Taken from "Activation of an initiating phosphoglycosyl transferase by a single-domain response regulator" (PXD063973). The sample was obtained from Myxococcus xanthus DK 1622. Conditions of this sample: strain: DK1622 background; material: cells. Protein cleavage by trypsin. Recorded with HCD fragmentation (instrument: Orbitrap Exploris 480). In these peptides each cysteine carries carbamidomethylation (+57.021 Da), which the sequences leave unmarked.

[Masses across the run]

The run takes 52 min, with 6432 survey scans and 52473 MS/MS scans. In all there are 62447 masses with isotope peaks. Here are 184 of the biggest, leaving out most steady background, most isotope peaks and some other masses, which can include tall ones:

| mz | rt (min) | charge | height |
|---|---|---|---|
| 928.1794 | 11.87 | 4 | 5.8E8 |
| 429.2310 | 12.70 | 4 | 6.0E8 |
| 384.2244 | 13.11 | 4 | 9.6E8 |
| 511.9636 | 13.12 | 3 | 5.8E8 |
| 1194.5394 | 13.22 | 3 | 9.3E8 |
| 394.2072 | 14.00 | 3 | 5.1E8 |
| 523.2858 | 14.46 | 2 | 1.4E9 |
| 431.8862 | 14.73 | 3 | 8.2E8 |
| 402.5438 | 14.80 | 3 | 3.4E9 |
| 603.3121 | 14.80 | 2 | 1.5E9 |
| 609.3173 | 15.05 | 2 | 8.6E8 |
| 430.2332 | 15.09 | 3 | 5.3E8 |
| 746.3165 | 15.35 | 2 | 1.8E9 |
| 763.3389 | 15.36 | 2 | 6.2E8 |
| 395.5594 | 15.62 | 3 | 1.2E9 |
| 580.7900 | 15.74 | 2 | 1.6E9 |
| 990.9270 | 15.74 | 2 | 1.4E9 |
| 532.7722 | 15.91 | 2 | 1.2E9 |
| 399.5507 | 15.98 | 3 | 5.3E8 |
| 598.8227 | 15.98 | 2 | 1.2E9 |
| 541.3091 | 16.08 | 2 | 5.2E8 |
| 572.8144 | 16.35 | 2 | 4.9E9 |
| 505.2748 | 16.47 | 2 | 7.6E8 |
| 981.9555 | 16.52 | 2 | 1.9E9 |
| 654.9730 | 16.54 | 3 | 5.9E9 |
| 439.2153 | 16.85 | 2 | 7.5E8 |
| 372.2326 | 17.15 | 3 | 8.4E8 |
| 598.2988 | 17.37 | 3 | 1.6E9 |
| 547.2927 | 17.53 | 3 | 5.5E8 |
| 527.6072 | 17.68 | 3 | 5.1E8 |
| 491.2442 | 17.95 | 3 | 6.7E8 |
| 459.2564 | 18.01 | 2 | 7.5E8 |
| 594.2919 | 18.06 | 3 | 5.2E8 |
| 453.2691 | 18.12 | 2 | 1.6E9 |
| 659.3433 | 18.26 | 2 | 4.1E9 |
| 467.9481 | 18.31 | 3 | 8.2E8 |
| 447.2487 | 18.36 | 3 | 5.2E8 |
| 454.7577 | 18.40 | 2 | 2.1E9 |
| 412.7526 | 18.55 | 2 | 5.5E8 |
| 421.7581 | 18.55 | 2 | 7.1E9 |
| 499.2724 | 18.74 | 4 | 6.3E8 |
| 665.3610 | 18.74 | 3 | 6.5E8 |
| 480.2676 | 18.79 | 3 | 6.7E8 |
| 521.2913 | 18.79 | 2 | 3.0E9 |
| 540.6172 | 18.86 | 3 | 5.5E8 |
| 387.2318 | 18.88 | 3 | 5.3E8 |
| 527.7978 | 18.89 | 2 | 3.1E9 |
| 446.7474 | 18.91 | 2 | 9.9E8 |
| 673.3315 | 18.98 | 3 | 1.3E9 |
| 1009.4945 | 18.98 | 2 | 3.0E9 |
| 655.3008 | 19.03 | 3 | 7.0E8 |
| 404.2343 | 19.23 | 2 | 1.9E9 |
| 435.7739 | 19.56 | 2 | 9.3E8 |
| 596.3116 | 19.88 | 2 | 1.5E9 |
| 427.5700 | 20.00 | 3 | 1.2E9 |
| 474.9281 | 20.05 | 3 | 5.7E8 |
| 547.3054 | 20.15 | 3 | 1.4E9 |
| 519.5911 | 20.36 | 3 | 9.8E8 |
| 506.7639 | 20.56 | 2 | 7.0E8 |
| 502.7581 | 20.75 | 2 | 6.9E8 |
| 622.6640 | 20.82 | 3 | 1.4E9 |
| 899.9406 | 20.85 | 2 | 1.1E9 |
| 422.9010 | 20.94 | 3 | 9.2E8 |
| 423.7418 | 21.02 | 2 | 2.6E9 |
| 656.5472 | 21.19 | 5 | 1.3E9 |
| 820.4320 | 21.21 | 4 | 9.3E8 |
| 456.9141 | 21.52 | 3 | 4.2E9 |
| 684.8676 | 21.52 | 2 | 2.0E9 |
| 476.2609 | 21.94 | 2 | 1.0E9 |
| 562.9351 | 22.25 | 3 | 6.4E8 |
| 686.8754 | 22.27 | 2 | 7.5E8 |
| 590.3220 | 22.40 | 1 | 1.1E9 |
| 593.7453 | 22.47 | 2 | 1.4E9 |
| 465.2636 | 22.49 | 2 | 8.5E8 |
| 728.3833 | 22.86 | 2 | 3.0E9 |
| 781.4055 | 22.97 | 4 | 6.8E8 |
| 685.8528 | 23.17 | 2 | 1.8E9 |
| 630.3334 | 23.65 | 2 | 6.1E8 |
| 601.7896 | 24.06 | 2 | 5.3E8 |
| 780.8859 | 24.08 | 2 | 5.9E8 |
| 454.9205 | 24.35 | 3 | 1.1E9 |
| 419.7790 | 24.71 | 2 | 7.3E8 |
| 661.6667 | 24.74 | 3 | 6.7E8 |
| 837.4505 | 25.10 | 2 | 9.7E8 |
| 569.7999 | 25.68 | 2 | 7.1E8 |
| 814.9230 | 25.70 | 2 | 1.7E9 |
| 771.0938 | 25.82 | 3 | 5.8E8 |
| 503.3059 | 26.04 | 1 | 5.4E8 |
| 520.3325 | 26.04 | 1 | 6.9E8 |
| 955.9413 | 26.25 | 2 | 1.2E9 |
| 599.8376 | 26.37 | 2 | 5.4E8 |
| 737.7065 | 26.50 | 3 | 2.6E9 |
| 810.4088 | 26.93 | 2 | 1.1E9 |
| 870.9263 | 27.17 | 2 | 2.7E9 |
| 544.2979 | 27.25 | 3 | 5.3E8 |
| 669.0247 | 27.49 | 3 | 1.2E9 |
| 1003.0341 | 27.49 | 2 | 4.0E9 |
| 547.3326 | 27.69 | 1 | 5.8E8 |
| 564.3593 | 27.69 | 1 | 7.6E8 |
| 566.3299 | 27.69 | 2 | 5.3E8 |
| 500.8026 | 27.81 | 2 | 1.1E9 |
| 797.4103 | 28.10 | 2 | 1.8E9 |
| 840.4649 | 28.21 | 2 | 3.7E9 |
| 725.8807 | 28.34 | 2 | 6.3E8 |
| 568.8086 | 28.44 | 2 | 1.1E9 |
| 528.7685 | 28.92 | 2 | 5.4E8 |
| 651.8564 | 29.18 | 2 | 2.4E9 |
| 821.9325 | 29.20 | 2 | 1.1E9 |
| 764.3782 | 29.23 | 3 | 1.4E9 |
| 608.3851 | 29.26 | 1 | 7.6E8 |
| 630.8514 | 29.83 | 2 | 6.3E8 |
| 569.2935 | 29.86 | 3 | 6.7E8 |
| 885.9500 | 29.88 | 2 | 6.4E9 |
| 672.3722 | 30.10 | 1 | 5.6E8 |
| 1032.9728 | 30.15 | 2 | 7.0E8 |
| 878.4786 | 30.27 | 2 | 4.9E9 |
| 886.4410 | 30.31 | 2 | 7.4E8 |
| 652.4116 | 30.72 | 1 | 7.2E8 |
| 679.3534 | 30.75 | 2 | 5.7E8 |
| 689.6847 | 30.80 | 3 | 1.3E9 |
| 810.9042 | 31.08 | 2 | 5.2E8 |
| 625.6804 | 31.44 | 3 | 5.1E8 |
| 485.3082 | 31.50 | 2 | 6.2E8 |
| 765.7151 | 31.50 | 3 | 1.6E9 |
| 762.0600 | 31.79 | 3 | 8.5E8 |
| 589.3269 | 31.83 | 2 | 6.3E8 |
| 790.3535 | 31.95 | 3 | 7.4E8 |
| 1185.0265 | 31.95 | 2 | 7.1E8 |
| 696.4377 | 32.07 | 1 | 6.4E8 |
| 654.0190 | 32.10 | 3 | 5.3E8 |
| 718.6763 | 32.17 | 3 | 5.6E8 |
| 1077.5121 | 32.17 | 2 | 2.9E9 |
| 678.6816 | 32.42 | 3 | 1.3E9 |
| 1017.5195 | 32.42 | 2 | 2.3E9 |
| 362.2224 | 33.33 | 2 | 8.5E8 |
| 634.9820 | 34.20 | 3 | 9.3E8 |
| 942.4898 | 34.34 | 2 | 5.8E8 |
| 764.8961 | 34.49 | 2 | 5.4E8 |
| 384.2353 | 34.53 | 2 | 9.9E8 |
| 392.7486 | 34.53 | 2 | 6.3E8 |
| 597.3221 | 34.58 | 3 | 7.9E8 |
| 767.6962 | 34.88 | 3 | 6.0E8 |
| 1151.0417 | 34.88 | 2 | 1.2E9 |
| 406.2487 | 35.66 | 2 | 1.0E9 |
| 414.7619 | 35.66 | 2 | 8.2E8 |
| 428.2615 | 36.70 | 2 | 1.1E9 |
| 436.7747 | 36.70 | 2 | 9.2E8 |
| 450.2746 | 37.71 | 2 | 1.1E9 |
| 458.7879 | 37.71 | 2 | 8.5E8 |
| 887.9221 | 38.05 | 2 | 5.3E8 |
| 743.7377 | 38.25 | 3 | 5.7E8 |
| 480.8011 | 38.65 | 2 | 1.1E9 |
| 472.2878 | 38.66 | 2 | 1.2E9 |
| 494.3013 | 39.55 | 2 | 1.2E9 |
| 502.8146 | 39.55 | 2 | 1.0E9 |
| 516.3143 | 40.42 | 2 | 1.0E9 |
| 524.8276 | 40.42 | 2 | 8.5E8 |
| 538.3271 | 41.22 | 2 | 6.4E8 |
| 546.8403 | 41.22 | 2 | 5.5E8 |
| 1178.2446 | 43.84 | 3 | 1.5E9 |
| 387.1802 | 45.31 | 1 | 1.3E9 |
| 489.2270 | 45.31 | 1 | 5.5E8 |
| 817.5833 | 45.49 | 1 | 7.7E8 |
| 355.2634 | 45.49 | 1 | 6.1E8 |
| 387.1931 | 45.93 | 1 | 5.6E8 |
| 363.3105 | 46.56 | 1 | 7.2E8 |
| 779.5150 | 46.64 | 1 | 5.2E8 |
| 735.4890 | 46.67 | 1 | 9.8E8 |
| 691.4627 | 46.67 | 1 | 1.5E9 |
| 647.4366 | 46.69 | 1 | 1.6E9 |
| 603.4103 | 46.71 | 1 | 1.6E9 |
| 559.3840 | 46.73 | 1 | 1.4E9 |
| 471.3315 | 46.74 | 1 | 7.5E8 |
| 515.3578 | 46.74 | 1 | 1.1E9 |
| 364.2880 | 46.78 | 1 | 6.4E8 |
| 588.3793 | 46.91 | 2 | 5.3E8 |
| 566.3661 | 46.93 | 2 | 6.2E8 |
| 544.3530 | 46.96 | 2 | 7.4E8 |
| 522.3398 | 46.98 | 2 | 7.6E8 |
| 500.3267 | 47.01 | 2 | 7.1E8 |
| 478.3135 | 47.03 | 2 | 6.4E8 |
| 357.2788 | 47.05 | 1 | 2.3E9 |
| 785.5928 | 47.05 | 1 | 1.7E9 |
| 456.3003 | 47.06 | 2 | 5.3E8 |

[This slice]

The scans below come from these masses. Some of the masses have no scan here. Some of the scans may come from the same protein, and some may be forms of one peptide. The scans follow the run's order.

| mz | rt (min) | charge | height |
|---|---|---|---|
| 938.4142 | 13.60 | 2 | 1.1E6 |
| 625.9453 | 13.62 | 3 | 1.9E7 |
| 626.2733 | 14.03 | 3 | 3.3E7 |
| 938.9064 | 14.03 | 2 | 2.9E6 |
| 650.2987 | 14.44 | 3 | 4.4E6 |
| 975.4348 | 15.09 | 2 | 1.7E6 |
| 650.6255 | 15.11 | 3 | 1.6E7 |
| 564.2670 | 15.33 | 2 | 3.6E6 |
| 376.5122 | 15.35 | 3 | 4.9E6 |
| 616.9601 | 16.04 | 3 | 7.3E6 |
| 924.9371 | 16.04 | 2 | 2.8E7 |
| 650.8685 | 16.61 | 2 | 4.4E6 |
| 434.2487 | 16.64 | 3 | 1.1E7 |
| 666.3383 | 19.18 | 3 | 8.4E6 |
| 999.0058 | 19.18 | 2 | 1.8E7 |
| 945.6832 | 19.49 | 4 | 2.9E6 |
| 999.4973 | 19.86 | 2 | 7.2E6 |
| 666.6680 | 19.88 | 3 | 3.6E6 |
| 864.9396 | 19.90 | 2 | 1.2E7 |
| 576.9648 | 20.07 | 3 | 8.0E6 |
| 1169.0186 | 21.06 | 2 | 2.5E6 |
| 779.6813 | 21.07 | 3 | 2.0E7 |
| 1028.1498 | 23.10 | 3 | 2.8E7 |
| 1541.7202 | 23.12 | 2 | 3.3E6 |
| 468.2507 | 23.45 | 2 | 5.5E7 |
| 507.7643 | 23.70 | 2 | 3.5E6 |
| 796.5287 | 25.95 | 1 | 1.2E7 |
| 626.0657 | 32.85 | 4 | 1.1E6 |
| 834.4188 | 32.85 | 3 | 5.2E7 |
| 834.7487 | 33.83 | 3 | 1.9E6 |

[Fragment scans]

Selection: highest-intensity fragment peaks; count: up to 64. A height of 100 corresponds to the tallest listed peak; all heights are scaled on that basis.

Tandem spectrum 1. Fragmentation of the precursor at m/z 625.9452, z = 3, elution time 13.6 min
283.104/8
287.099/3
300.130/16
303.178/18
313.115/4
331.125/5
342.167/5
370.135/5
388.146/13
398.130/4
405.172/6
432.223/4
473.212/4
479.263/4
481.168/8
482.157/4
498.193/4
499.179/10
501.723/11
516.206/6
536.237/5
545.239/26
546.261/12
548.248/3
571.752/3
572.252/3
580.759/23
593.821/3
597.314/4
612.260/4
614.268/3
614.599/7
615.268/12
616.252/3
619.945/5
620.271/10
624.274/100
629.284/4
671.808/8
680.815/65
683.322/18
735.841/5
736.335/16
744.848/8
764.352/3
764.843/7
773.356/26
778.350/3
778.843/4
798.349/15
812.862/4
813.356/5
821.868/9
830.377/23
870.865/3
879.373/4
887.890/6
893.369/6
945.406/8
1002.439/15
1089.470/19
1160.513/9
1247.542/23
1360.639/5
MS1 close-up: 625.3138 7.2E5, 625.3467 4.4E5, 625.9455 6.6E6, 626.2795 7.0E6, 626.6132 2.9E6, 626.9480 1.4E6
Fragment matches: {"303.178": "y2", "432.223": "y3", "546.261": "y4", "683.322": "y5", "342.167": "y5(2+)", "798.349": "y6", "473.212": "y7(2+)", "1002.439": "y8", "501.723": "y8(2+)", "1089.470": "y9", "545.239": "y9(2+)", "1160.513": "y10", "580.759": "y10(2+)", "1247.542": "y11", "624.274": "y11(2+)", "680.815": "y12(2+)", "744.848": "y13(2+)", "773.356": "y14(2+)", "830.377": "y15(2+)", "887.890": "y16(2+)", "331.125": "b3", "388.146": "b4", "516.206": "b5", "629.284": "b6", "536.237": "y9-H2O(2+)", "571.752": "y10-H2O(2+)", "615.268": "y11-H2O(2+)", "671.808": "y12-H2O(2+)", "735.841": "y13-H2O(2+)", "736.335": "y13-NH3(2+)", "764.352": "y14-H2O(2+)", "764.843": "y14-NH3(2+)", "821.868": "y15-NH3(2+)", "879.373": "y16-NH3(2+)", "313.115": "b3-H2O", "370.135": "b4-H2O", "498.193": "b5-H2O", "499.179": "b5-NH3", "612.260": "b6-NH3", "619.945": "precursor-H2O(3+)", "620.271": "precursor-NH3(3+)", "287.099": "internal-DNG", "300.130": "internal-NGQ", "572.252": "y10-H2O(2+) isotope"}
Candidate: TDNGQISASGFDHNEQR (99%)

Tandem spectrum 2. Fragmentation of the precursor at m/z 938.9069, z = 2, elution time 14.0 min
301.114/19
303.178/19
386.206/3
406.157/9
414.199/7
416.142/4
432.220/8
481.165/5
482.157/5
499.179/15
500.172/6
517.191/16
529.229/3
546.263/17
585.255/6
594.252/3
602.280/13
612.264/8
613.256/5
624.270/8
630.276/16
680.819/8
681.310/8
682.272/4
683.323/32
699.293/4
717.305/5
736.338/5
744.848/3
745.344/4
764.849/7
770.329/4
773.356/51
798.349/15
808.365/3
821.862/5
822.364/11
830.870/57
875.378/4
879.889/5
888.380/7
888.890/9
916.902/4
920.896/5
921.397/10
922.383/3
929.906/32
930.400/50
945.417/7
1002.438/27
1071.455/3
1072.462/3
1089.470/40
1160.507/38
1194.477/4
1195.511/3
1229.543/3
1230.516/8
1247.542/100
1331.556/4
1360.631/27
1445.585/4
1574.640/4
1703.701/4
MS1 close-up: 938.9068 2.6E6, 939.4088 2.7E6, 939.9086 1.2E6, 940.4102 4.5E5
Against scan 1, this peptide measures about 0.99 Da heavier. The peaks in common include that scan's y8, y9, y10, y11, y11(2+), y12(2+), y13(2+) and y14(2+). Moved by the same mass, divided by the ion's charge: that scan's b5 to 517.191, b6 to 630.276, y15(2+) to 830.870, y16(2+) to 888.380.
Fragment matches: {"303.178": "y2", "432.220": "y3", "546.263": "y4", "683.323": "y5", "798.349": "y6", "945.417": "y7", "1002.438": "y8", "1089.470": "y9", "1160.507": "y10", "1247.542": "y11", "624.270": "y11(2+)", "1360.631": "y12", "680.819": "y12(2+)", "744.848": "y13(2+)", "773.356": "y14(2+)", "830.870": "y15(2+)", "888.380": "y16(2+)", "517.191": "b5", "630.276": "b6", "717.305": "b7", "875.378": "b9", "1194.477": "b12", "1331.556": "b13", "1445.585": "b14", "1574.640": "b15", "529.229": "y4-NH3", "1071.455": "y9-H2O", "1229.543": "y11-H2O", "1230.516": "y11-NH3", "736.338": "y13-NH3(2+)", "764.849": "y14-NH3(2+)", "821.862": "y15-H2O(2+)", "822.364": "y15-NH3(2+)", "499.179": "b5-H2O", "612.264": "b6-H2O", "613.256": "b6-NH3", "699.293": "b7-H2O", "770.329": "b8-H2O", "602.280": "a6", "929.906": "precursor-H2O(2+)", "930.400": "precursor-NH3(2+)", "301.114": "internal-N[Deamidated]GQ", "386.206": "internal-GQIS", "414.199": "internal-N[Deamidated]GQI", "416.142": "internal-DN[Deamidated]GQ", "745.344": "y13(2+) isotope", "888.890": "y16(2+) isotope", "1072.462": "y9-H2O isotope"}
Candidate: TDN[Deamidated]GQISASGFDHNEQR (99%)

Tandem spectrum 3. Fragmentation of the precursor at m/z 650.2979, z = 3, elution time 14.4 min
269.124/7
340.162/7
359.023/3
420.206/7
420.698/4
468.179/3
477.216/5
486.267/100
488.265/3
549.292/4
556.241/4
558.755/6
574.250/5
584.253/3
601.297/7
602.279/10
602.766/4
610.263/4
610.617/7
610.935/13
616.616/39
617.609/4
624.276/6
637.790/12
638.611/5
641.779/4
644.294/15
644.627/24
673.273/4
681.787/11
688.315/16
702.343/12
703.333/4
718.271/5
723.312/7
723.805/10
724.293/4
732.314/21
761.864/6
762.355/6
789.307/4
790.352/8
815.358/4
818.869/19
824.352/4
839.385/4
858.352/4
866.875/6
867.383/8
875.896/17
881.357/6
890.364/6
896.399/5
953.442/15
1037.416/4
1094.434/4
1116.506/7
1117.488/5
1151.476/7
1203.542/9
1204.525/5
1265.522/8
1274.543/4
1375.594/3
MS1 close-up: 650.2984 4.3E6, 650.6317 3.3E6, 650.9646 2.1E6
Fragment matches: {"486.267": "y5", "601.297": "y6", "702.343": "y7", "420.206": "y8(2+)", "953.442": "y10", "1116.506": "y11", "558.755": "y11(2+)", "1203.542": "y12", "602.279": "y12(2+)", "637.790": "y13(2+)", "688.315": "y14(2+)", "761.864": "y15(2+)", "790.352": "y16(2+)", "818.869": "y17(2+)", "875.896": "y18(2+)", "616.616": "y19(3+)", "624.276": "b13(2+)", "732.314": "b15(2+)", "866.875": "y18-H2O(2+)", "867.383": "y18-NH3(2+)", "815.358": "b9-H2O", "723.312": "b15-H2O(2+)", "723.805": "b15-NH3(2+)", "644.294": "precursor-H2O(3+)", "644.627": "precursor-NH3(3+)", "269.124": "internal-PNG", "340.162": "internal-PGNA"}
Candidate: TPNGGFTASYGGHTDPGNAK (99%)

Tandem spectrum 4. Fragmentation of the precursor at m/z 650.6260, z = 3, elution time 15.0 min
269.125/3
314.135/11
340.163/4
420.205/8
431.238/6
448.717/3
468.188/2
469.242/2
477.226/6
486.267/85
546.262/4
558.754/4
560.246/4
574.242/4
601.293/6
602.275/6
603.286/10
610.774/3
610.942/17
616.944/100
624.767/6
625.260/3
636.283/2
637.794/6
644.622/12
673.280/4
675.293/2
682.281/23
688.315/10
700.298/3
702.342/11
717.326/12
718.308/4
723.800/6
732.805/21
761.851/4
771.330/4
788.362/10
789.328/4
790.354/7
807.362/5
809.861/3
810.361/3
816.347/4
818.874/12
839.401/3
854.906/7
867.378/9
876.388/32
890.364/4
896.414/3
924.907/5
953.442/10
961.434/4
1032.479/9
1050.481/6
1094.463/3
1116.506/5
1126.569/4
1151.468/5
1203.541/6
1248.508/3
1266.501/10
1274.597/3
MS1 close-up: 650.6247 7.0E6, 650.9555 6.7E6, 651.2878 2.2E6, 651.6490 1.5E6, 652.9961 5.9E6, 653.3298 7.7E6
Compared with scan 3, this peptide measures about 0.98 Da heavier. Shared peaks include scan 3's y11(2+), y12, y12(2+), y13(2+), y14(2+), y15(2+), y16(2+) and y17(2+). Shifted by that mass, divided by the ion's charge: that scan's b13(2+) to 624.767, b15(2+) to 732.805, y18(2+) to 876.388, y19(3+) to 616.944.
Fragment matches: {"486.267": "y5", "601.293": "y6", "702.342": "y7", "839.401": "y8", "420.205": "y8(2+)", "896.414": "y9", "448.717": "y9(2+)", "953.442": "y10", "477.226": "y10(2+)", "1116.506": "y11", "558.754": "y11(2+)", "1203.541": "y12", "602.275": "y12(2+)", "637.794": "y13(2+)", "688.315": "y14(2+)", "761.851": "y15(2+)", "790.354": "y16(2+)", "818.874": "y17(2+)", "876.388": "y18(2+)", "924.907": "y19(2+)", "616.944": "y19(3+)", "314.135": "b3", "624.767": "b13(2+)", "675.293": "b14(2+)", "732.805": "b15(2+)", "469.242": "y5-NH3", "809.861": "y17-H2O(2+)", "810.361": "y17-NH3(2+)", "867.378": "y18-H2O(2+)", "816.347": "b9-H2O", "723.800": "b15-H2O(2+)", "644.622": "precursor-H2O(3+)", "269.125": "internal-PGN", "340.163": "internal-PGNA"}
Candidate: TPN[Deamidated]GGFTASYGGHTDPGNAK (99%)

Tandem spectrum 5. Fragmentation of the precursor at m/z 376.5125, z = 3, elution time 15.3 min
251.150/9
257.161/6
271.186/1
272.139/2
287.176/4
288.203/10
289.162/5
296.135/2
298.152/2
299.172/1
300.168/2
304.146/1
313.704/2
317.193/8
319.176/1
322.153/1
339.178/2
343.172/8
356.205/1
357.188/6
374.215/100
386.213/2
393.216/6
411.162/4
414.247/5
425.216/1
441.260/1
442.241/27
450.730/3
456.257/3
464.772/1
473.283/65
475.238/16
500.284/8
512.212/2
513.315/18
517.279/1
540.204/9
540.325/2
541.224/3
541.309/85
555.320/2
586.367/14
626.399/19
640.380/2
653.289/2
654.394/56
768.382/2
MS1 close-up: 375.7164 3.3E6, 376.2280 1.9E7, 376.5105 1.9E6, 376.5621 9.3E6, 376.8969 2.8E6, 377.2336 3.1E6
Fragment matches: {"289.162": "y2", "475.238": "y3", "296.135": "b3", "411.162": "b4", "540.204": "b5", "653.289": "b6", "512.212": "a5"}
Candidate: SHADEIWNR (65%)

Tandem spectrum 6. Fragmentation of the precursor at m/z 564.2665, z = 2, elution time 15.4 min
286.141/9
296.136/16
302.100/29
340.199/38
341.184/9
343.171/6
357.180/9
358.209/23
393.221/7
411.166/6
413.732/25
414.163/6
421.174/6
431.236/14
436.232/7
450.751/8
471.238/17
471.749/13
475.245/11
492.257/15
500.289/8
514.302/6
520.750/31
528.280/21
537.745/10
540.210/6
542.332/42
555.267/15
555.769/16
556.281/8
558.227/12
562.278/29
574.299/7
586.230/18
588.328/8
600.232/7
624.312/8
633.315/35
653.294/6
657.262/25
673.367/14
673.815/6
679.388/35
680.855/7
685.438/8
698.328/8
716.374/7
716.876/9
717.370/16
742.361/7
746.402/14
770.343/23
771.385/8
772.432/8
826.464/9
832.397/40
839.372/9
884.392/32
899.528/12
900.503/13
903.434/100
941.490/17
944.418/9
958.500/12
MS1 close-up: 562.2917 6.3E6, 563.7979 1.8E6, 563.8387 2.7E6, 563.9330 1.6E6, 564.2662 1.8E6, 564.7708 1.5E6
Fragment matches: {"475.245": "y3", "588.328": "y4", "717.370": "y5", "832.397": "y6", "903.434": "y7", "520.750": "y8(2+)", "296.136": "b3", "411.166": "b4", "540.210": "b5", "653.294": "b6", "839.372": "b7", "555.267": "precursor-H2O(2+)", "555.769": "precursor-H2O(2+) isotope"}
Candidate: SHADEIWNR (99%)

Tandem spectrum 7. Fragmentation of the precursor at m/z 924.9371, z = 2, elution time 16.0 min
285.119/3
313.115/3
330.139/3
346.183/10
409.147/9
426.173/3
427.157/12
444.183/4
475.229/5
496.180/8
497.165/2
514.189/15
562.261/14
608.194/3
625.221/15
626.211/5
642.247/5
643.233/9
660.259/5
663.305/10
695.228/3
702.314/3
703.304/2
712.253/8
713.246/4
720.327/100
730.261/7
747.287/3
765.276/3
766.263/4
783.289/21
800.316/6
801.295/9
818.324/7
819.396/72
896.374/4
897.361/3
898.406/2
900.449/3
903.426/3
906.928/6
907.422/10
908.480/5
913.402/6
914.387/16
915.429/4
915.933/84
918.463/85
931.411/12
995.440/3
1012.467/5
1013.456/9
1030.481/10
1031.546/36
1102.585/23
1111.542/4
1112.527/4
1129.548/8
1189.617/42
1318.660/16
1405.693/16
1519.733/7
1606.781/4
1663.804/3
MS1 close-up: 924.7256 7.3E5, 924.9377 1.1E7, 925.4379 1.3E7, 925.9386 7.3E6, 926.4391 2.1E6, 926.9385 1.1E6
Fragment matches: {"346.183": "y3", "475.229": "y4", "562.261": "y5", "663.305": "y6", "720.327": "y7", "819.396": "y8", "918.463": "y9", "1031.546": "y10", "1102.585": "y11", "1189.617": "y12", "1318.660": "y13", "1405.693": "y14", "1519.733": "y15", "330.139": "b4", "444.183": "b5", "660.259": "b7", "747.287": "b8", "818.324": "b9", "931.411": "b10", "1030.481": "b11", "1129.548": "b12", "702.314": "y7-H2O", "703.304": "y7-NH3", "900.449": "y9-H2O", "313.115": "b4-NH3", "426.173": "b5-H2O", "427.157": "b5-NH3", "514.189": "b6-NH3", "642.247": "b7-H2O", "643.233": "b7-NH3", "730.261": "b8-NH3", "800.316": "b9-H2O", "801.295": "b9-NH3", "913.402": "b10-H2O", "914.387": "b10-NH3", "1012.467": "b11-H2O", "1013.456": "b11-NH3", "1111.542": "b12-H2O", "1112.527": "b12-NH3", "915.933": "precursor-H2O(2+)"}
Candidate: QGGSNSESAIVVGTSEGNR (99%)

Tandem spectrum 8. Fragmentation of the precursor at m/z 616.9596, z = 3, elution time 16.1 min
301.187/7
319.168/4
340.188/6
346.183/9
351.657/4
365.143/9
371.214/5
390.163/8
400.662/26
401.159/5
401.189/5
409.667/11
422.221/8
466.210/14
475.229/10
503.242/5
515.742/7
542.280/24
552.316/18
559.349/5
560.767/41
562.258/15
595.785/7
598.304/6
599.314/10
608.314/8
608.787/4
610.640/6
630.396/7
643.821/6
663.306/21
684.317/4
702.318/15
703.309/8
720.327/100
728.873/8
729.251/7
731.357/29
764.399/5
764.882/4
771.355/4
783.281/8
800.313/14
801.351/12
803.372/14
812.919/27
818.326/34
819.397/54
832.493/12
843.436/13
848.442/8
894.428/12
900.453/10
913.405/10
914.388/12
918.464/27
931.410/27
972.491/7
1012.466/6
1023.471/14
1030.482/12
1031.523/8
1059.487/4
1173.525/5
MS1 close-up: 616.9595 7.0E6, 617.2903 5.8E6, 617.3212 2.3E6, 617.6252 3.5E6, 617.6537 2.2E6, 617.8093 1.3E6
Same neutral mass as scan 7, in a different charge state and at about the same time. Shared peaks include scan 7's b11, y3, y4, y5, y6, y7, y8 and y9.
Fragment matches: {"346.183": "y3", "475.229": "y4", "562.258": "y5", "663.306": "y6", "720.327": "y7", "819.397": "y8", "918.464": "y9", "818.326": "b9", "931.410": "b10", "1030.482": "b11", "702.318": "y7-H2O", "900.453": "y9-H2O", "800.313": "b9-H2O", "913.405": "b10-H2O", "914.388": "b10-NH3", "1012.466": "b11-H2O"}
Candidate: QGGSNSESAIVVGTSEGNR (90%)

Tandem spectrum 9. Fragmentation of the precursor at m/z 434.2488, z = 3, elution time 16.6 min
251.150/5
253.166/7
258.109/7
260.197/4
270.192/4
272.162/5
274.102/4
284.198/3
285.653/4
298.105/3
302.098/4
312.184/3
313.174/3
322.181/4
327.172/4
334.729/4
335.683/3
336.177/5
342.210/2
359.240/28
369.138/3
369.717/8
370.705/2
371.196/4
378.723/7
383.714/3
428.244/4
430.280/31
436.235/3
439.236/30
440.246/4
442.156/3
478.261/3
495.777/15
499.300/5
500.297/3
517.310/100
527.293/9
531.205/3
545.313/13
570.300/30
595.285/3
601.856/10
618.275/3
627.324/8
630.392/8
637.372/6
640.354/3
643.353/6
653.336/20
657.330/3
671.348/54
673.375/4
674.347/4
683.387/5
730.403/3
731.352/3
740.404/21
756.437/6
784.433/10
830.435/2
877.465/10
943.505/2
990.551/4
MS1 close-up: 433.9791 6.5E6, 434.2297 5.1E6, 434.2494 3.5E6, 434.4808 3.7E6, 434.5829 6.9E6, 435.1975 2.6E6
Fragment matches: {"359.240": "y3", "430.280": "y4", "517.310": "y5", "630.392": "y6", "270.192": "b2", "570.300": "b5", "285.653": "b5(2+)", "671.348": "b6", "336.177": "b6(2+)", "784.433": "b7", "436.235": "b8(2+)", "342.210": "y3-NH3", "499.300": "y5-H2O", "253.166": "b2-NH3", "653.336": "b6-H2O", "327.172": "b6-H2O(2+)", "383.714": "b7-H2O(2+)", "643.353": "a6", "756.437": "a7", "428.244": "precursor-H2O(3+)", "272.162": "internal-LSA"}
Candidate: IRQGDTLSAIAR (99%)
Probable second peptide in the scan: SGEDAALVIHGHGTGALK/4 at m/z 433.98, with y2 260.197, b3 274.102, b6 531.205, y7 683.387, y8 740.404, y9 877.465, y10 990.551

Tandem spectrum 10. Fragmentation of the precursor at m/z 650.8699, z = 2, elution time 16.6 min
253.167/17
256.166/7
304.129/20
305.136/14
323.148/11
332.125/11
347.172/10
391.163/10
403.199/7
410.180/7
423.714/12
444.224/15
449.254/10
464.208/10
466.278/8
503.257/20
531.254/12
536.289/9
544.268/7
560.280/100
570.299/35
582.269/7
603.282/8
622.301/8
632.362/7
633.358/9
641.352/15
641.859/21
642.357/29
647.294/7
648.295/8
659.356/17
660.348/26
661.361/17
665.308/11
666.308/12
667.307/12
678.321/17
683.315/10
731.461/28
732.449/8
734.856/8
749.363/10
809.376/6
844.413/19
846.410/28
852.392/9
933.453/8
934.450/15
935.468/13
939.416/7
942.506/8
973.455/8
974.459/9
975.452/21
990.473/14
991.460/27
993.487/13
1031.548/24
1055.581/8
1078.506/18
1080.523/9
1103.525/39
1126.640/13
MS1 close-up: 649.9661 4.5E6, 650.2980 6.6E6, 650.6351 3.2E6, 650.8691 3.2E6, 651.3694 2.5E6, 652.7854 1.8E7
Fragment matches: {"1031.548": "y10", "570.299": "b5", "942.506": "b9", "1055.581": "b10", "1126.640": "b11", "253.167": "b2-NH3", "641.859": "precursor-H2O(2+)", "642.357": "precursor-NH3(2+)"}
Candidate: IRQGDTLSAIAR (90%)

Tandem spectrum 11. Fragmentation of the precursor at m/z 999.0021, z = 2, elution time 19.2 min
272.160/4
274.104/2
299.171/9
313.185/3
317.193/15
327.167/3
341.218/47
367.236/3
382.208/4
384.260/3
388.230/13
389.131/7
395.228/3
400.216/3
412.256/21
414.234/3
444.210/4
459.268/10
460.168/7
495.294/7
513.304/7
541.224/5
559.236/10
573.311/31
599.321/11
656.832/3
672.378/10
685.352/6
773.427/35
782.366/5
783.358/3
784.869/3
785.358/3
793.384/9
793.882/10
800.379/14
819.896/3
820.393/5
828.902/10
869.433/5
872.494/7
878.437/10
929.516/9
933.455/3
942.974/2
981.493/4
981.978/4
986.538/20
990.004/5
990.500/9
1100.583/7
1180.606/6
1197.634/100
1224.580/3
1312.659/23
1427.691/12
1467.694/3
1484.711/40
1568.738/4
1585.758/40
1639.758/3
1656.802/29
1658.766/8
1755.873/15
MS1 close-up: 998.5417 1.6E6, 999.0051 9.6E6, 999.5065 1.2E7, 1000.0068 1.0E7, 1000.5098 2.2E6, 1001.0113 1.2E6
Fragment matches: {"317.193": "y3", "388.230": "y4", "459.268": "y5", "573.311": "y6", "672.378": "y7", "773.427": "y8", "872.494": "y9", "929.516": "y10", "986.538": "y11", "1100.583": "y12", "1197.634": "y13", "599.321": "y13(2+)", "1312.659": "y14", "656.832": "y14(2+)", "1427.691": "y15", "1484.711": "y16", "1585.758": "y17", "793.384": "y17(2+)", "1656.802": "y18", "828.902": "y18(2+)", "1755.873": "y19", "878.437": "y19(2+)", "341.218": "b3", "412.256": "b4", "513.304": "b5", "685.352": "b7", "800.379": "b8", "1224.580": "b13", "1180.606": "y13-NH3", "1467.694": "y16-NH3", "1568.738": "y17-NH3", "784.869": "y17-NH3(2+)", "1639.758": "y18-NH3", "819.896": "y18-H2O(2+)", "820.393": "y18-NH3(2+)", "869.433": "y19-H2O(2+)", "933.455": "y20-H2O(2+)", "395.228": "b4-NH3", "495.294": "b5-H2O", "782.366": "b8-H2O", "783.358": "b8-NH3", "384.260": "a4", "990.004": "precursor-H2O(2+)", "990.500": "precursor-NH3(2+)", "272.160": "internal-VAT", "274.104": "internal-TGD", "299.171": "internal-QVA", "389.131": "internal-TGDD", "400.216": "internal-QVAT", "414.234": "internal-VTVN", "793.882": "y17(2+) isotope"}
Candidate: IQVATGDDPNGGVTVNAAAAR (99%)

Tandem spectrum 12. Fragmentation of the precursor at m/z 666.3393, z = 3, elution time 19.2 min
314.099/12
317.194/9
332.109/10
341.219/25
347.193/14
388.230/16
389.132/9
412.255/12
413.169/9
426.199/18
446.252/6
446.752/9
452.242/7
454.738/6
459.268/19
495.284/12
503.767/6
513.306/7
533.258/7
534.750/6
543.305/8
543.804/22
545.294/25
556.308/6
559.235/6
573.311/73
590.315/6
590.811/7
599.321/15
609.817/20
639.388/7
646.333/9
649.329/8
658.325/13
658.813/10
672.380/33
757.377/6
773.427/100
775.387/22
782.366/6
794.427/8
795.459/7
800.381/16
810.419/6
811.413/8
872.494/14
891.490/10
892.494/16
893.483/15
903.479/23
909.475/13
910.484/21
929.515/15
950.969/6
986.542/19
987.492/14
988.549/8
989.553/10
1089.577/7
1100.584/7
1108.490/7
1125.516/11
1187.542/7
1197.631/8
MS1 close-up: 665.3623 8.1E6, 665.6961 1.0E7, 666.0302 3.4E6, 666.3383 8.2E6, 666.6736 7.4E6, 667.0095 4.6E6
The same neutral mass as scan 11, in a different charge state and at about the same time. The peaks in common include scan 11's y7, y8, y9, y10, y11, y12, y13 and y13(2+).
Fragment matches: {"317.194": "y3", "388.230": "y4", "459.268": "y5", "573.311": "y6", "672.380": "y7", "773.427": "y8", "872.494": "y9", "929.515": "y10", "986.542": "y11", "1100.584": "y12", "1197.631": "y13", "599.321": "y13(2+)", "341.219": "b3", "412.255": "b4", "513.306": "b5", "800.381": "b8", "1125.516": "b12", "590.315": "y13-H2O(2+)", "590.811": "y13-NH3(2+)", "782.366": "b8-H2O", "1108.490": "b12-NH3", "389.132": "internal-TGDD"}
Candidate: IQVATGDDPNGGVTVNAAAAR (99%)

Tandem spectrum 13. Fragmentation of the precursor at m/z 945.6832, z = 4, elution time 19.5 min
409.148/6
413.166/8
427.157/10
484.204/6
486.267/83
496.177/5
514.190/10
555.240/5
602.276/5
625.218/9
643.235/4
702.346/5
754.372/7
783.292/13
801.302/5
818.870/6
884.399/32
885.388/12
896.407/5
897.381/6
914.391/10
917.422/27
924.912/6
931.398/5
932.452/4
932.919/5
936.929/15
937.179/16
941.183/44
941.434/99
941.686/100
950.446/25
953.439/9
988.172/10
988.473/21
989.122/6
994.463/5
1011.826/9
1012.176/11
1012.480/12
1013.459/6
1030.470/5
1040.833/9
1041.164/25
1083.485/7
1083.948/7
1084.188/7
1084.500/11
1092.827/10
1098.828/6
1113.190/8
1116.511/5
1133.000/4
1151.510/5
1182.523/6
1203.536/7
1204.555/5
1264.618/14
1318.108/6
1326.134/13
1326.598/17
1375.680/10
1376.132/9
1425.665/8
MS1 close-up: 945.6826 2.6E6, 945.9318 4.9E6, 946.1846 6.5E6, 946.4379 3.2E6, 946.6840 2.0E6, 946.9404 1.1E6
Relative to scan 4, this peptide measures about 1829.85 Da heavier. Recurring here: that scan's y7, y9, y10, y11, y12, y12(2+), y17(2+) and y19(2+).
Fragment matches: {"486.267": "y5", "702.346": "y7", "896.407": "y9", "953.439": "y10", "1116.511": "y11", "1203.536": "y12", "602.276": "y12(2+)", "818.870": "y17(2+)", "924.912": "y19(2+)", "884.399": "y27(3+)", "917.422": "y28(3+)", "950.446": "y29(3+)", "1011.826": "y31(3+)", "1040.833": "y32(3+)", "931.398": "b10", "1030.470": "b11", "1098.828": "b34(3+)", "427.157": "b5-NH3", "514.190": "b6-NH3", "643.235": "b7-NH3", "801.302": "b9-NH3", "914.391": "b10-NH3", "1012.480": "b11-H2O", "1013.459": "b11-NH3", "941.183": "precursor-H2O(4+)", "941.434": "precursor-NH3(4+)", "941.686": "precursor-NH3(4+) isotope", "1041.164": "y32(3+) isotope"}
Candidate: QGGSNSESAIVVGTSEGNRTPN[Deamidated]GGFTASYGGHTDPGNAK (85%)

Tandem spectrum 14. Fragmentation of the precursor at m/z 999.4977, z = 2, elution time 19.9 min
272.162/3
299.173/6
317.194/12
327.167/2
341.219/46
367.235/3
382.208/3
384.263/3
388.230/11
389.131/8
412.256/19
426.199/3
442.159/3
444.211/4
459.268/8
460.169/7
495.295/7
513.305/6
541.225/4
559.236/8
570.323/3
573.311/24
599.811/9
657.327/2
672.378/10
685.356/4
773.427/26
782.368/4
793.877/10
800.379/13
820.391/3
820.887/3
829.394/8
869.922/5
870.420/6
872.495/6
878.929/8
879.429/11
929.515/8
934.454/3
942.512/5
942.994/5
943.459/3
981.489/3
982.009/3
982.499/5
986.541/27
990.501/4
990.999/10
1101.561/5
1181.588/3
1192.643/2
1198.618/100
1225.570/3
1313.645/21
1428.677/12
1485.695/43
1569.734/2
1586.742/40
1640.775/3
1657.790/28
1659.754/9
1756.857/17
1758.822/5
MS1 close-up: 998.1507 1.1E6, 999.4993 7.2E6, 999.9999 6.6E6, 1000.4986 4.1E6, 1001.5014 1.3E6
Compared with scan 12, this peptide measures about 0.98 Da heavier. Recurring here: scan 12's y4, y5, y6, y7, y8, y9, y10 and y11. Shifted by that mass, divided by the ion's charge: that scan's y12 to 1101.561, y13 to 1198.618, y13(2+) to 599.811.
Fragment matches: {"317.194": "y3", "388.230": "y4", "459.268": "y5", "573.311": "y6", "672.378": "y7", "773.427": "y8", "872.495": "y9", "929.515": "y10", "986.541": "y11", "1101.561": "y12", "1198.618": "y13", "599.811": "y13(2+)", "1313.645": "y14", "657.327": "y14(2+)", "1428.677": "y15", "1485.695": "y16", "1586.742": "y17", "793.877": "y17(2+)", "1657.790": "y18", "829.394": "y18(2+)", "1756.857": "y19", "878.929": "y19(2+)", "341.219": "b3", "412.256": "b4", "513.305": "b5", "570.323": "b6", "685.356": "b7", "800.379": "b8", "1225.570": "b13", "1181.588": "y13-NH3", "820.391": "y18-H2O(2+)", "820.887": "y18-NH3(2+)", "869.922": "y19-H2O(2+)", "870.420": "y19-NH3(2+)", "495.295": "b5-H2O", "782.368": "b8-H2O", "879.429": "b9-H2O", "384.263": "a4", "990.501": "precursor-H2O(2+)", "272.162": "internal-VAT", "299.173": "internal-QVA", "389.131": "internal-TGDD", "426.199": "internal-PN[Deamidated]GGV", "990.999": "precursor-H2O(2+) isotope"}
Candidate: IQVATGDDPN[Deamidated]GGVTVNAAAAR (99%)

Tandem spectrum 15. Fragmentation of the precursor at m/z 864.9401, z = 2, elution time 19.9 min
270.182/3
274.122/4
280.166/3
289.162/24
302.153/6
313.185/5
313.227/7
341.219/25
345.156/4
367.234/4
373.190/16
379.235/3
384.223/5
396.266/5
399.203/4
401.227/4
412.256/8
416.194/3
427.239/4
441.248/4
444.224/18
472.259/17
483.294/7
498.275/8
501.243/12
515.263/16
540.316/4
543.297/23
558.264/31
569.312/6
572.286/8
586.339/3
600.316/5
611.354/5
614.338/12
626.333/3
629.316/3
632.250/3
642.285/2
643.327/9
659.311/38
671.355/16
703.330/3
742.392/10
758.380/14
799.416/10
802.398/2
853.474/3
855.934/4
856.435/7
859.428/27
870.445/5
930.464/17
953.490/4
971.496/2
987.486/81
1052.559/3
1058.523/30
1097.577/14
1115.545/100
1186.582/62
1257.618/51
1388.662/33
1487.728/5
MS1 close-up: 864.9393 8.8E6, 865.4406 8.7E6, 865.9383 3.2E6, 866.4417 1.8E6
Fragment matches: {"289.162": "y2", "501.243": "y4", "558.264": "y5", "659.311": "y6", "758.380": "y7", "859.428": "y8", "930.464": "y9", "987.486": "y10", "1058.523": "y11", "1115.545": "y12", "1186.582": "y13", "1257.618": "y14", "629.316": "y14(2+)", "1388.662": "y15", "1487.728": "y16", "341.219": "b4", "472.259": "b5", "543.297": "b6", "614.338": "b7", "671.355": "b8", "742.392": "b9", "799.416": "b10", "870.445": "b11", "971.496": "b12", "642.285": "y6-NH3", "953.490": "b12-H2O", "1052.559": "b13-H2O", "586.339": "a7", "855.934": "precursor-H2O(2+)", "270.182": "internal-AVV", "274.122": "internal-MAA", "302.153": "internal-VMA", "373.190": "internal-VMAA", "856.435": "precursor-H2O(2+) isotope"}
Candidate: AAVVMAAGAGATVTGPDNR (99%)

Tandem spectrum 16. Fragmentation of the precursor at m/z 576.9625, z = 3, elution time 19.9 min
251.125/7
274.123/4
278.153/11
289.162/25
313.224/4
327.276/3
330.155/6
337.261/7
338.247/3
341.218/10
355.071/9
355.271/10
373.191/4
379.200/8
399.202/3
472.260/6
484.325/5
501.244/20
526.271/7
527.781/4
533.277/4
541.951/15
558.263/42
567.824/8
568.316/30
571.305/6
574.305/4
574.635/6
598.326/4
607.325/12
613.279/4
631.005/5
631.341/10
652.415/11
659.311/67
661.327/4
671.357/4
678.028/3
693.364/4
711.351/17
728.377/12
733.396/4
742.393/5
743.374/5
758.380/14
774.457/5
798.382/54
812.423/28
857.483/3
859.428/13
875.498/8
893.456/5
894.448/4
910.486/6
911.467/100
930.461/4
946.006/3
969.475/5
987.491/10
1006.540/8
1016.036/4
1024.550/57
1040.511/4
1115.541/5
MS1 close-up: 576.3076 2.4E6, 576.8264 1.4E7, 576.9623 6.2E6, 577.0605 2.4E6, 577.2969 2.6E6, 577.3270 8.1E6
Same neutral mass as scan 15, at another charge and at about the same time. The peaks in common include that scan's y4, y5, y6, y7, y8, y9, y10 and y12.
Fragment matches: {"289.162": "y2", "501.244": "y4", "251.125": "y4(2+)", "558.263": "y5", "659.311": "y6", "330.155": "y6(2+)", "758.380": "y7", "859.428": "y8", "930.461": "y9", "987.491": "y10", "1115.541": "y12", "341.218": "b4", "472.260": "b5", "671.357": "b8", "742.393": "b9", "969.475": "y10-H2O", "1040.511": "y11-H2O", "313.224": "a4", "274.123": "internal-MAA", "373.191": "internal-VMAA"}
Candidate: AAVVMAAGAGATVTGPDNR (99%)
Probable second peptide in the scan: KLLSGQFTMK/2 at m/z 576.83, with y2 278.153, b3 355.271, y3 379.200, y4 526.271, y6 711.351, y7 798.382, b8 875.498, y8 911.467, b9 1006.540, y9 1024.550

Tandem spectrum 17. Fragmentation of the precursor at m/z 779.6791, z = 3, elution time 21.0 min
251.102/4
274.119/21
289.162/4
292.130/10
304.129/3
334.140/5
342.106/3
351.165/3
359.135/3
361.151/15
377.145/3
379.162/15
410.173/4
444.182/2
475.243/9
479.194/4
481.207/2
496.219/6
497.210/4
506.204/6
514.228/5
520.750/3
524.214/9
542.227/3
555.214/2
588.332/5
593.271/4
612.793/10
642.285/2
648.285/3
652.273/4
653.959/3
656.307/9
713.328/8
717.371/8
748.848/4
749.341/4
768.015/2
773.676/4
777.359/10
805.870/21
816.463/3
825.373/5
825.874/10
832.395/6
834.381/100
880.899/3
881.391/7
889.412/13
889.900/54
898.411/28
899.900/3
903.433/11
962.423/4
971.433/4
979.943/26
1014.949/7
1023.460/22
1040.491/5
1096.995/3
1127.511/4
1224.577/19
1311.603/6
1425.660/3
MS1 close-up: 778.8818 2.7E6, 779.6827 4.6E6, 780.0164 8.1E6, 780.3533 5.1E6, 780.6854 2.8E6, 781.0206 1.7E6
Relative to scan 6, the neutral mass is about 1209.50 Da heavier. Shared peaks include that scan's y3, y4, y5, y6, y7 and y8(2+).
Fragment matches: {"289.162": "y2", "475.243": "y3", "588.332": "y4", "717.371": "y5", "832.395": "y6", "903.433": "y7", "1040.491": "y8", "520.750": "y8(2+)", "1224.577": "y10", "612.793": "y10(2+)", "1311.603": "y11", "656.307": "y11(2+)", "1425.660": "y12", "713.328": "y12(2+)", "748.848": "y13(2+)", "777.359": "y14(2+)", "805.870": "y15(2+)", "834.381": "y16(2+)", "898.411": "y17(2+)", "979.943": "y18(2+)", "1023.460": "y19(2+)", "1096.995": "y20(2+)", "292.130": "b3", "379.162": "b4", "542.227": "b5", "825.373": "y16-H2O(2+)", "825.874": "y16-NH3(2+)", "889.412": "y17-H2O(2+)", "889.900": "y17-NH3(2+)", "971.433": "y18-NH3(2+)", "1014.949": "y19-NH3(2+)", "274.119": "b3-H2O", "361.151": "b4-H2O", "524.214": "b5-H2O", "652.273": "b6-H2O", "351.165": "a4", "514.228": "a5", "773.676": "precursor-H2O(3+)", "251.102": "internal-SY"}
Candidate: GSFSYQGGGANSPSHADEIWNR (99%)

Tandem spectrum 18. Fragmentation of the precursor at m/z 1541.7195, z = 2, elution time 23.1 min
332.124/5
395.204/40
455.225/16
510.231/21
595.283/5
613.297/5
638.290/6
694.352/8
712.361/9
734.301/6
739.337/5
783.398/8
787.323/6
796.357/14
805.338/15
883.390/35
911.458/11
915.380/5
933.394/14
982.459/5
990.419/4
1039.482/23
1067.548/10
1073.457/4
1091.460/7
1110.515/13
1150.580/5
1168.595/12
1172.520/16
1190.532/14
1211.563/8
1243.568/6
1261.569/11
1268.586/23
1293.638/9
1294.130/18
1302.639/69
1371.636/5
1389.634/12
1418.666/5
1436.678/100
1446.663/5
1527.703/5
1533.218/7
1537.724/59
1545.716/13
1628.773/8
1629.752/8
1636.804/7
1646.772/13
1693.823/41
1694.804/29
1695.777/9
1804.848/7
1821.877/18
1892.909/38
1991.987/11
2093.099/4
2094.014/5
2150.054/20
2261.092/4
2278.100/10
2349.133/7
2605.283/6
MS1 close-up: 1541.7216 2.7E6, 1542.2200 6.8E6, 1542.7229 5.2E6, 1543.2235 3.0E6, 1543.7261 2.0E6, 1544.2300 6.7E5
Fragment matches: {"395.204": "y3", "510.231": "y4", "638.290": "y5", "739.337": "y6", "796.357": "y7", "883.390": "y8", "982.459": "y9", "1039.482": "y10", "1110.515": "y11", "1211.563": "y12", "1268.586": "y13", "1436.678": "y15", "1537.724": "y16", "1636.804": "y17", "1693.823": "y18", "1821.877": "y19", "1892.909": "y20", "1991.987": "y21", "2150.054": "y23", "2278.100": "y24", "2349.133": "y25", "1302.639": "y28(2+)", "734.301": "b7", "805.338": "b8", "933.394": "b9", "990.419": "b10", "1091.460": "b11", "1190.532": "b12", "1261.569": "b13", "1389.634": "b14", "1446.663": "b15", "1545.716": "b16", "1646.772": "b17", "1418.666": "y15-H2O", "1804.848": "y19-NH3", "2261.092": "y24-NH3", "1293.638": "y28-H2O(2+)", "1294.130": "y28-NH3(2+)", "332.124": "b3-H2O", "787.323": "b8-H2O", "915.380": "b9-H2O", "1073.457": "b11-H2O", "1172.520": "b12-H2O", "1243.568": "b13-H2O", "1527.703": "b16-H2O", "1628.773": "b17-H2O", "1629.752": "b17-NH3", "1533.218": "precursor-NH3(2+)", "455.225": "internal-PGTAQ"}
Candidate: DSFEPGTAQGTVAQGVTPAGTAGVSGTQN[Deamidated]GYR (99%)

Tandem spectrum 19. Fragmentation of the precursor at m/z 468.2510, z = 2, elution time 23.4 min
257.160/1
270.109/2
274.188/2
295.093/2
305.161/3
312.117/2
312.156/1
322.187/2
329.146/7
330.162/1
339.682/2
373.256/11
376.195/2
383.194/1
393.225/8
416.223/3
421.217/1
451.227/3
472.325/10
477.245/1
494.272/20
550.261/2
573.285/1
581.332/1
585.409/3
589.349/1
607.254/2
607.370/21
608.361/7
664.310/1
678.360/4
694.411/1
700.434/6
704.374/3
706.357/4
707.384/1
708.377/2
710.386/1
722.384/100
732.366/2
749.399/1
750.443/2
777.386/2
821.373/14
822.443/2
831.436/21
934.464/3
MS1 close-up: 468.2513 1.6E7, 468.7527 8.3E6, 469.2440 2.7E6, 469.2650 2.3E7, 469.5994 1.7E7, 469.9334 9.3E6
Fragment matches: {"322.187": "y2", "393.225": "y3", "494.272": "y4", "722.384": "y6", "329.146": "b3", "305.161": "y2-NH3", "376.195": "y3-NH3", "477.245": "y4-NH3", "589.349": "y5-H2O", "704.374": "y6-H2O", "312.117": "b3-NH3"}
Candidate: NVDLTAFR (99%)

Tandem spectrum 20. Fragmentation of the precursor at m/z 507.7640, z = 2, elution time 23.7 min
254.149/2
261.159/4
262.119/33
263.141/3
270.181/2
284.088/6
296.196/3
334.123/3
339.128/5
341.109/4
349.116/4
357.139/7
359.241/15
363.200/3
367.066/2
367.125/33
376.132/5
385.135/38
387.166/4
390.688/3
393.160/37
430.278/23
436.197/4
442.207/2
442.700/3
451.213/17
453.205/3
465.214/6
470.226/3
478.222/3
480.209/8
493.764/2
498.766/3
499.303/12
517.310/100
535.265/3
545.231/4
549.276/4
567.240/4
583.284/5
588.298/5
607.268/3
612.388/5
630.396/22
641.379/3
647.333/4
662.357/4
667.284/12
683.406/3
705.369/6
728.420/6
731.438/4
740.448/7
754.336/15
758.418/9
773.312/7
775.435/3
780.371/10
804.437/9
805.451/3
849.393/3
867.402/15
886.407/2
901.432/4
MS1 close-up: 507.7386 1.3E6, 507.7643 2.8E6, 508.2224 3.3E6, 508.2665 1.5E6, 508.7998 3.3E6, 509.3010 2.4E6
Compared with scan 9, this peptide measures about 286.21 Da lighter. Shared peaks include that scan's y3, y4, y5 and y6. Shifted by that mass: scan 9's b5 to 284.088 (b3 here), b6 to 385.135 (b4 here).
Fragment matches: {"359.241": "y3", "430.278": "y4", "517.310": "y5", "630.396": "y6", "731.438": "y7", "284.088": "b3", "385.135": "b4", "499.303": "y5-H2O", "612.388": "y6-H2O", "367.125": "b4-H2O", "480.209": "b5-H2O", "567.240": "b6-H2O", "357.139": "a4"}
Candidate: [Gln->pyro-Glu]-QGDTLSAIAR (99%)

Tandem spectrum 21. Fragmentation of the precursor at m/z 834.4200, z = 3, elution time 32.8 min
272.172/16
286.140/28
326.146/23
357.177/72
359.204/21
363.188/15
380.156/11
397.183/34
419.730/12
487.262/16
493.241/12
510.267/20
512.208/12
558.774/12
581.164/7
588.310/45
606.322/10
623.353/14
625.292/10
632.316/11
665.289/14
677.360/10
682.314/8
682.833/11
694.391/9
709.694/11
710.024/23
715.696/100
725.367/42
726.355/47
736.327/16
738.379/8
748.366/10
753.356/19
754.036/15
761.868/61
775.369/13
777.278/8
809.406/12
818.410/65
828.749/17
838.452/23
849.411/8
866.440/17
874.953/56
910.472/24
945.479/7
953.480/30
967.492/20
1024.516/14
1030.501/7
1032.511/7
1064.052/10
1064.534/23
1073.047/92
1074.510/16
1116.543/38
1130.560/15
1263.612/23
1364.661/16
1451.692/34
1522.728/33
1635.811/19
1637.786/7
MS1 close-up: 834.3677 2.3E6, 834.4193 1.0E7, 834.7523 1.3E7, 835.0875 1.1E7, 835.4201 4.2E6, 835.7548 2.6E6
Fragment matches: {"272.172": "y2", "359.204": "y3", "487.262": "y4", "588.310": "y5", "725.367": "y6", "363.188": "y6(2+)", "838.452": "y7", "419.730": "y7(2+)", "953.480": "y8", "1116.543": "y9", "558.774": "y9(2+)", "1263.612": "y10", "632.316": "y10(2+)", "1364.661": "y11", "682.833": "y11(2+)", "1451.692": "y12", "726.355": "y12(2+)", "1522.728": "y13", "761.868": "y13(2+)", "1635.811": "y14", "818.410": "y14(2+)", "874.953": "y15(2+)", "910.472": "y16(2+)", "967.492": "y17(2+)", "1024.516": "y18(2+)", "1073.047": "y19(2+)", "1130.560": "y20(2+)", "754.036": "y20(3+)", "357.177": "b4", "682.314": "b7", "753.356": "b8", "866.440": "b9", "809.406": "y14-H2O(2+)", "1064.534": "y19-NH3(2+)", "665.289": "b7-NH3", "736.327": "b8-NH3", "849.411": "b9-NH3", "828.749": "precursor-NH3(3+)", "286.140": "internal-GLD", "326.146": "internal-PNN", "397.183": "internal-PNNA", "510.267": "internal-PNNAL", "623.353": "internal-PNNALL"}
Candidate: AGLDPNNALLASTFYDLHTQSPR (99%)

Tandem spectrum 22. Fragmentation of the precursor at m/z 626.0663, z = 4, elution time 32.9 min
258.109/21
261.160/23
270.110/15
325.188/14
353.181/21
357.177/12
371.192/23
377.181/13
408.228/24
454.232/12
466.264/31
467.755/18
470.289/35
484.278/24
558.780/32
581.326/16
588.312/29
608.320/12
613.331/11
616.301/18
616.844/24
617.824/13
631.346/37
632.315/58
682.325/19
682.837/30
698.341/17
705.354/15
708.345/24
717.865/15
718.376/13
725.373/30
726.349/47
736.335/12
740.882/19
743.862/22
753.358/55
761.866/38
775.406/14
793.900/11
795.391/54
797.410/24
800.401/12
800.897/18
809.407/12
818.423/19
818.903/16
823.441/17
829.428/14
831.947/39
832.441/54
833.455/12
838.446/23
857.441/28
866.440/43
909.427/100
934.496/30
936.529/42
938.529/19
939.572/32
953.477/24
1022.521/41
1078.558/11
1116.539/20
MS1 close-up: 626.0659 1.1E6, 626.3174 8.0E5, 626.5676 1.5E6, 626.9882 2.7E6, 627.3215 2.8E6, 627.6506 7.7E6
The same neutral mass as scan 21, at another charge and at about the same time. Recurring here: that scan's y8, y9, y9(2+), y10(2+), y11(2+), y12(2+), y13(2+) and y14(2+).
Fragment matches: {"588.312": "y5", "725.373": "y6", "838.446": "y7", "953.477": "y8", "1116.539": "y9", "558.780": "y9(2+)", "632.315": "y10(2+)", "682.837": "y11(2+)", "726.349": "y12(2+)", "761.866": "y13(2+)", "818.423": "y14(2+)", "357.177": "b4", "454.232": "b5", "682.325": "b7", "753.358": "b8", "866.440": "b9", "708.345": "y6-NH3", "809.407": "y14-H2O(2+)", "736.335": "b8-NH3"}
Candidate: AGLDPNNALLASTFYDLHTQSPR (99%)
Probable second peptide in the scan: EQIIFPEINYDQIEK/3 at m/z 626.99, with b2 258.109, b3 371.192, b4 484.278, b5 631.346, y6 795.391, b7 857.441, y8 1022.521

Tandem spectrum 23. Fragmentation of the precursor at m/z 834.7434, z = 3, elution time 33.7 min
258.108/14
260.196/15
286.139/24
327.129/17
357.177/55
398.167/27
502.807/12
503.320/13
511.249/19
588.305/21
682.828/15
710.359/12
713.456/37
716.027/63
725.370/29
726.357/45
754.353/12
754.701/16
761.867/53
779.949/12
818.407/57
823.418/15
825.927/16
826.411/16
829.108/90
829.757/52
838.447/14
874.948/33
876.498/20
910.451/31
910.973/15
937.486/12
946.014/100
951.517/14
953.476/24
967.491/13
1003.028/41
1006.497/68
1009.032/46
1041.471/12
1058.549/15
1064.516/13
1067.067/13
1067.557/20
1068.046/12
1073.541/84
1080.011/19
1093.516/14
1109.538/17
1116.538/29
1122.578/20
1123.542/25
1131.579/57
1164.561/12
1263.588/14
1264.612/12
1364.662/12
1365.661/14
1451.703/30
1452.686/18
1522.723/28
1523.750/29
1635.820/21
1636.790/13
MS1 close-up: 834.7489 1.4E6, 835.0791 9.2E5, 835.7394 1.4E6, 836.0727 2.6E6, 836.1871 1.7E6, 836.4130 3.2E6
Relative to scan 21, this peptide measures about 0.97 Da heavier. The peaks in common include that scan's y12, y12(2+), y13, y13(2+), y14, y14(2+), y15(2+) and y17(2+). Shifted by that mass, divided by the ion's charge: scan 21's y19(2+) to 1073.541.
Fragment matches: {"588.305": "y5", "725.370": "y6", "838.447": "y7", "953.476": "y8", "1116.538": "y9", "1263.588": "y10", "1364.662": "y11", "682.828": "y11(2+)", "1451.703": "y12", "726.357": "y12(2+)", "1522.723": "y13", "761.867": "y13(2+)", "1635.820": "y14", "818.407": "y14(2+)", "874.948": "y15(2+)", "967.491": "y17(2+)", "1073.541": "y19(2+)", "357.177": "b4", "1164.561": "b22(2+)", "1064.516": "y19-H2O(2+)", "286.139": "internal-GLD", "327.129": "internal-PN[Deamidated]N", "398.167": "internal-PN[Deamidated]NA", "511.249": "internal-PN[Deamidated]NAL", "1365.661": "y11 isotope"}
Candidate: AGLDPN[Deamidated]NALLASTFYDLHTQSPR (90%); or AGLDPNN[Deamidated]ALLASTFYDLHTQSPR (5%)

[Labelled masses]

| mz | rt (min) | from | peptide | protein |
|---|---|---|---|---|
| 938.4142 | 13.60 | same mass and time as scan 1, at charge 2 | TDNGQISASGFDHNEQR | LysM domain protein (Q1DEU1) |
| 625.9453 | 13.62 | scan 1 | TDNGQISASGFDHNEQR | LysM domain protein (Q1DEU1) |
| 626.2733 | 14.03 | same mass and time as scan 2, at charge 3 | TDN[Deamidated]GQISASGFDHNEQR | LysM domain protein (Q1DEU1) |
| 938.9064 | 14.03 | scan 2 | TDN[Deamidated]GQISASGFDHNEQR | LysM domain protein (Q1DEU1) |
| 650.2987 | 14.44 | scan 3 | TPNGGFTASYGGHTDPGNAK | LysM domain protein (Q1DEU1) |
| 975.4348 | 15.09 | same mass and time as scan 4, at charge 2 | TPN[Deamidated]GGFTASYGGHTDPGNAK | LysM domain protein (Q1DEU1) |
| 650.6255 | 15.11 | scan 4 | TPN[Deamidated]GGFTASYGGHTDPGNAK | LysM domain protein (Q1DEU1) |
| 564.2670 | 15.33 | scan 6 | SHADEIWNR | LysM domain protein (Q1DEU1) |
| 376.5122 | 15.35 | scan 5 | SHADEIWNR (uncertain) | LysM domain protein (Q1DEU1), if the peptide is right |
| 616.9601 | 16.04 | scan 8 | QGGSNSESAIVVGTSEGNR | LysM domain protein (Q1DEU1) |
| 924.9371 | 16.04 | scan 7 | QGGSNSESAIVVGTSEGNR | LysM domain protein (Q1DEU1) |
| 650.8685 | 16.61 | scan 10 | IRQGDTLSAIAR | LysM domain protein (Q1DEU1) |
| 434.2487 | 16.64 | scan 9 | IRQGDTLSAIAR | LysM domain protein (Q1DEU1) |
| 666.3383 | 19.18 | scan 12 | IQVATGDDPNGGVTVNAAAAR | LysM domain protein (Q1DEU1) |
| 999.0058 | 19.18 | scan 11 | IQVATGDDPNGGVTVNAAAAR | LysM domain protein (Q1DEU1) |
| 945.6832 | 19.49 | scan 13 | QGGSNSESAIVVGTSEGNRTPN[Deamidated]GGFTASYGGHTDPGNAK | LysM domain protein (Q1DEU1) |
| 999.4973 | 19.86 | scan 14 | IQVATGDDPN[Deamidated]GGVTVNAAAAR | LysM domain protein (Q1DEU1) |
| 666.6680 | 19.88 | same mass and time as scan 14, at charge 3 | IQVATGDDPN[Deamidated]GGVTVNAAAAR | LysM domain protein (Q1DEU1) |
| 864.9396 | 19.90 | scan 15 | AAVVMAAGAGATVTGPDNR | LysM domain protein (Q1DEU1) |
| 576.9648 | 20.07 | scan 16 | AAVVMAAGAGATVTGPDNR | LysM domain protein (Q1DEU1) |
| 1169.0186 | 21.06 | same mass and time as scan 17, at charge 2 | GSFSYQGGGANSPSHADEIWNR | LysM domain protein (Q1DEU1) |
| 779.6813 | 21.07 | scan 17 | GSFSYQGGGANSPSHADEIWNR | LysM domain protein (Q1DEU1) |
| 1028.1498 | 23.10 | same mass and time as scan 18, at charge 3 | DSFEPGTAQGTVAQGVTPAGTAGVSGTQN[Deamidated]GYR | LysM domain protein (Q1DEU1) |
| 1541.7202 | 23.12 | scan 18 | DSFEPGTAQGTVAQGVTPAGTAGVSGTQN[Deamidated]GYR | LysM domain protein (Q1DEU1) |
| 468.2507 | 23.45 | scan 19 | NVDLTAFR | LysM domain protein (Q1DEU1) |
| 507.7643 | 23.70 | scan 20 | [Gln->pyro-Glu]-QGDTLSAIAR | LysM domain protein (Q1DEU1) |
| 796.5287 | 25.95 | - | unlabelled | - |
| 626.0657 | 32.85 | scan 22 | AGLDPNNALLASTFYDLHTQSPR | LysM domain protein (Q1DEU1) |
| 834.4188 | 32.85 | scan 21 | AGLDPNNALLASTFYDLHTQSPR | LysM domain protein (Q1DEU1) |
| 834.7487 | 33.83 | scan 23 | AGLDPN[Deamidated]NALLASTFYDLHTQSPR (site uncertain) | LysM domain protein (Q1DEU1) |

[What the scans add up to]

- Scans 1, 2, 3, 4, 6, 7, 8, 9, 10, 11, 12, 13, 14, 15, 16, 17, 18, 19, 20, 21, 22 and 23: 13 peptides of LysM domain protein (MXAN_0563, Q1DEU1). These scans cover residues 9-20, 79-157, 161-182, 198-220, 255-271 and 391-430 of its 539 residues. Scan 5 may belong here too.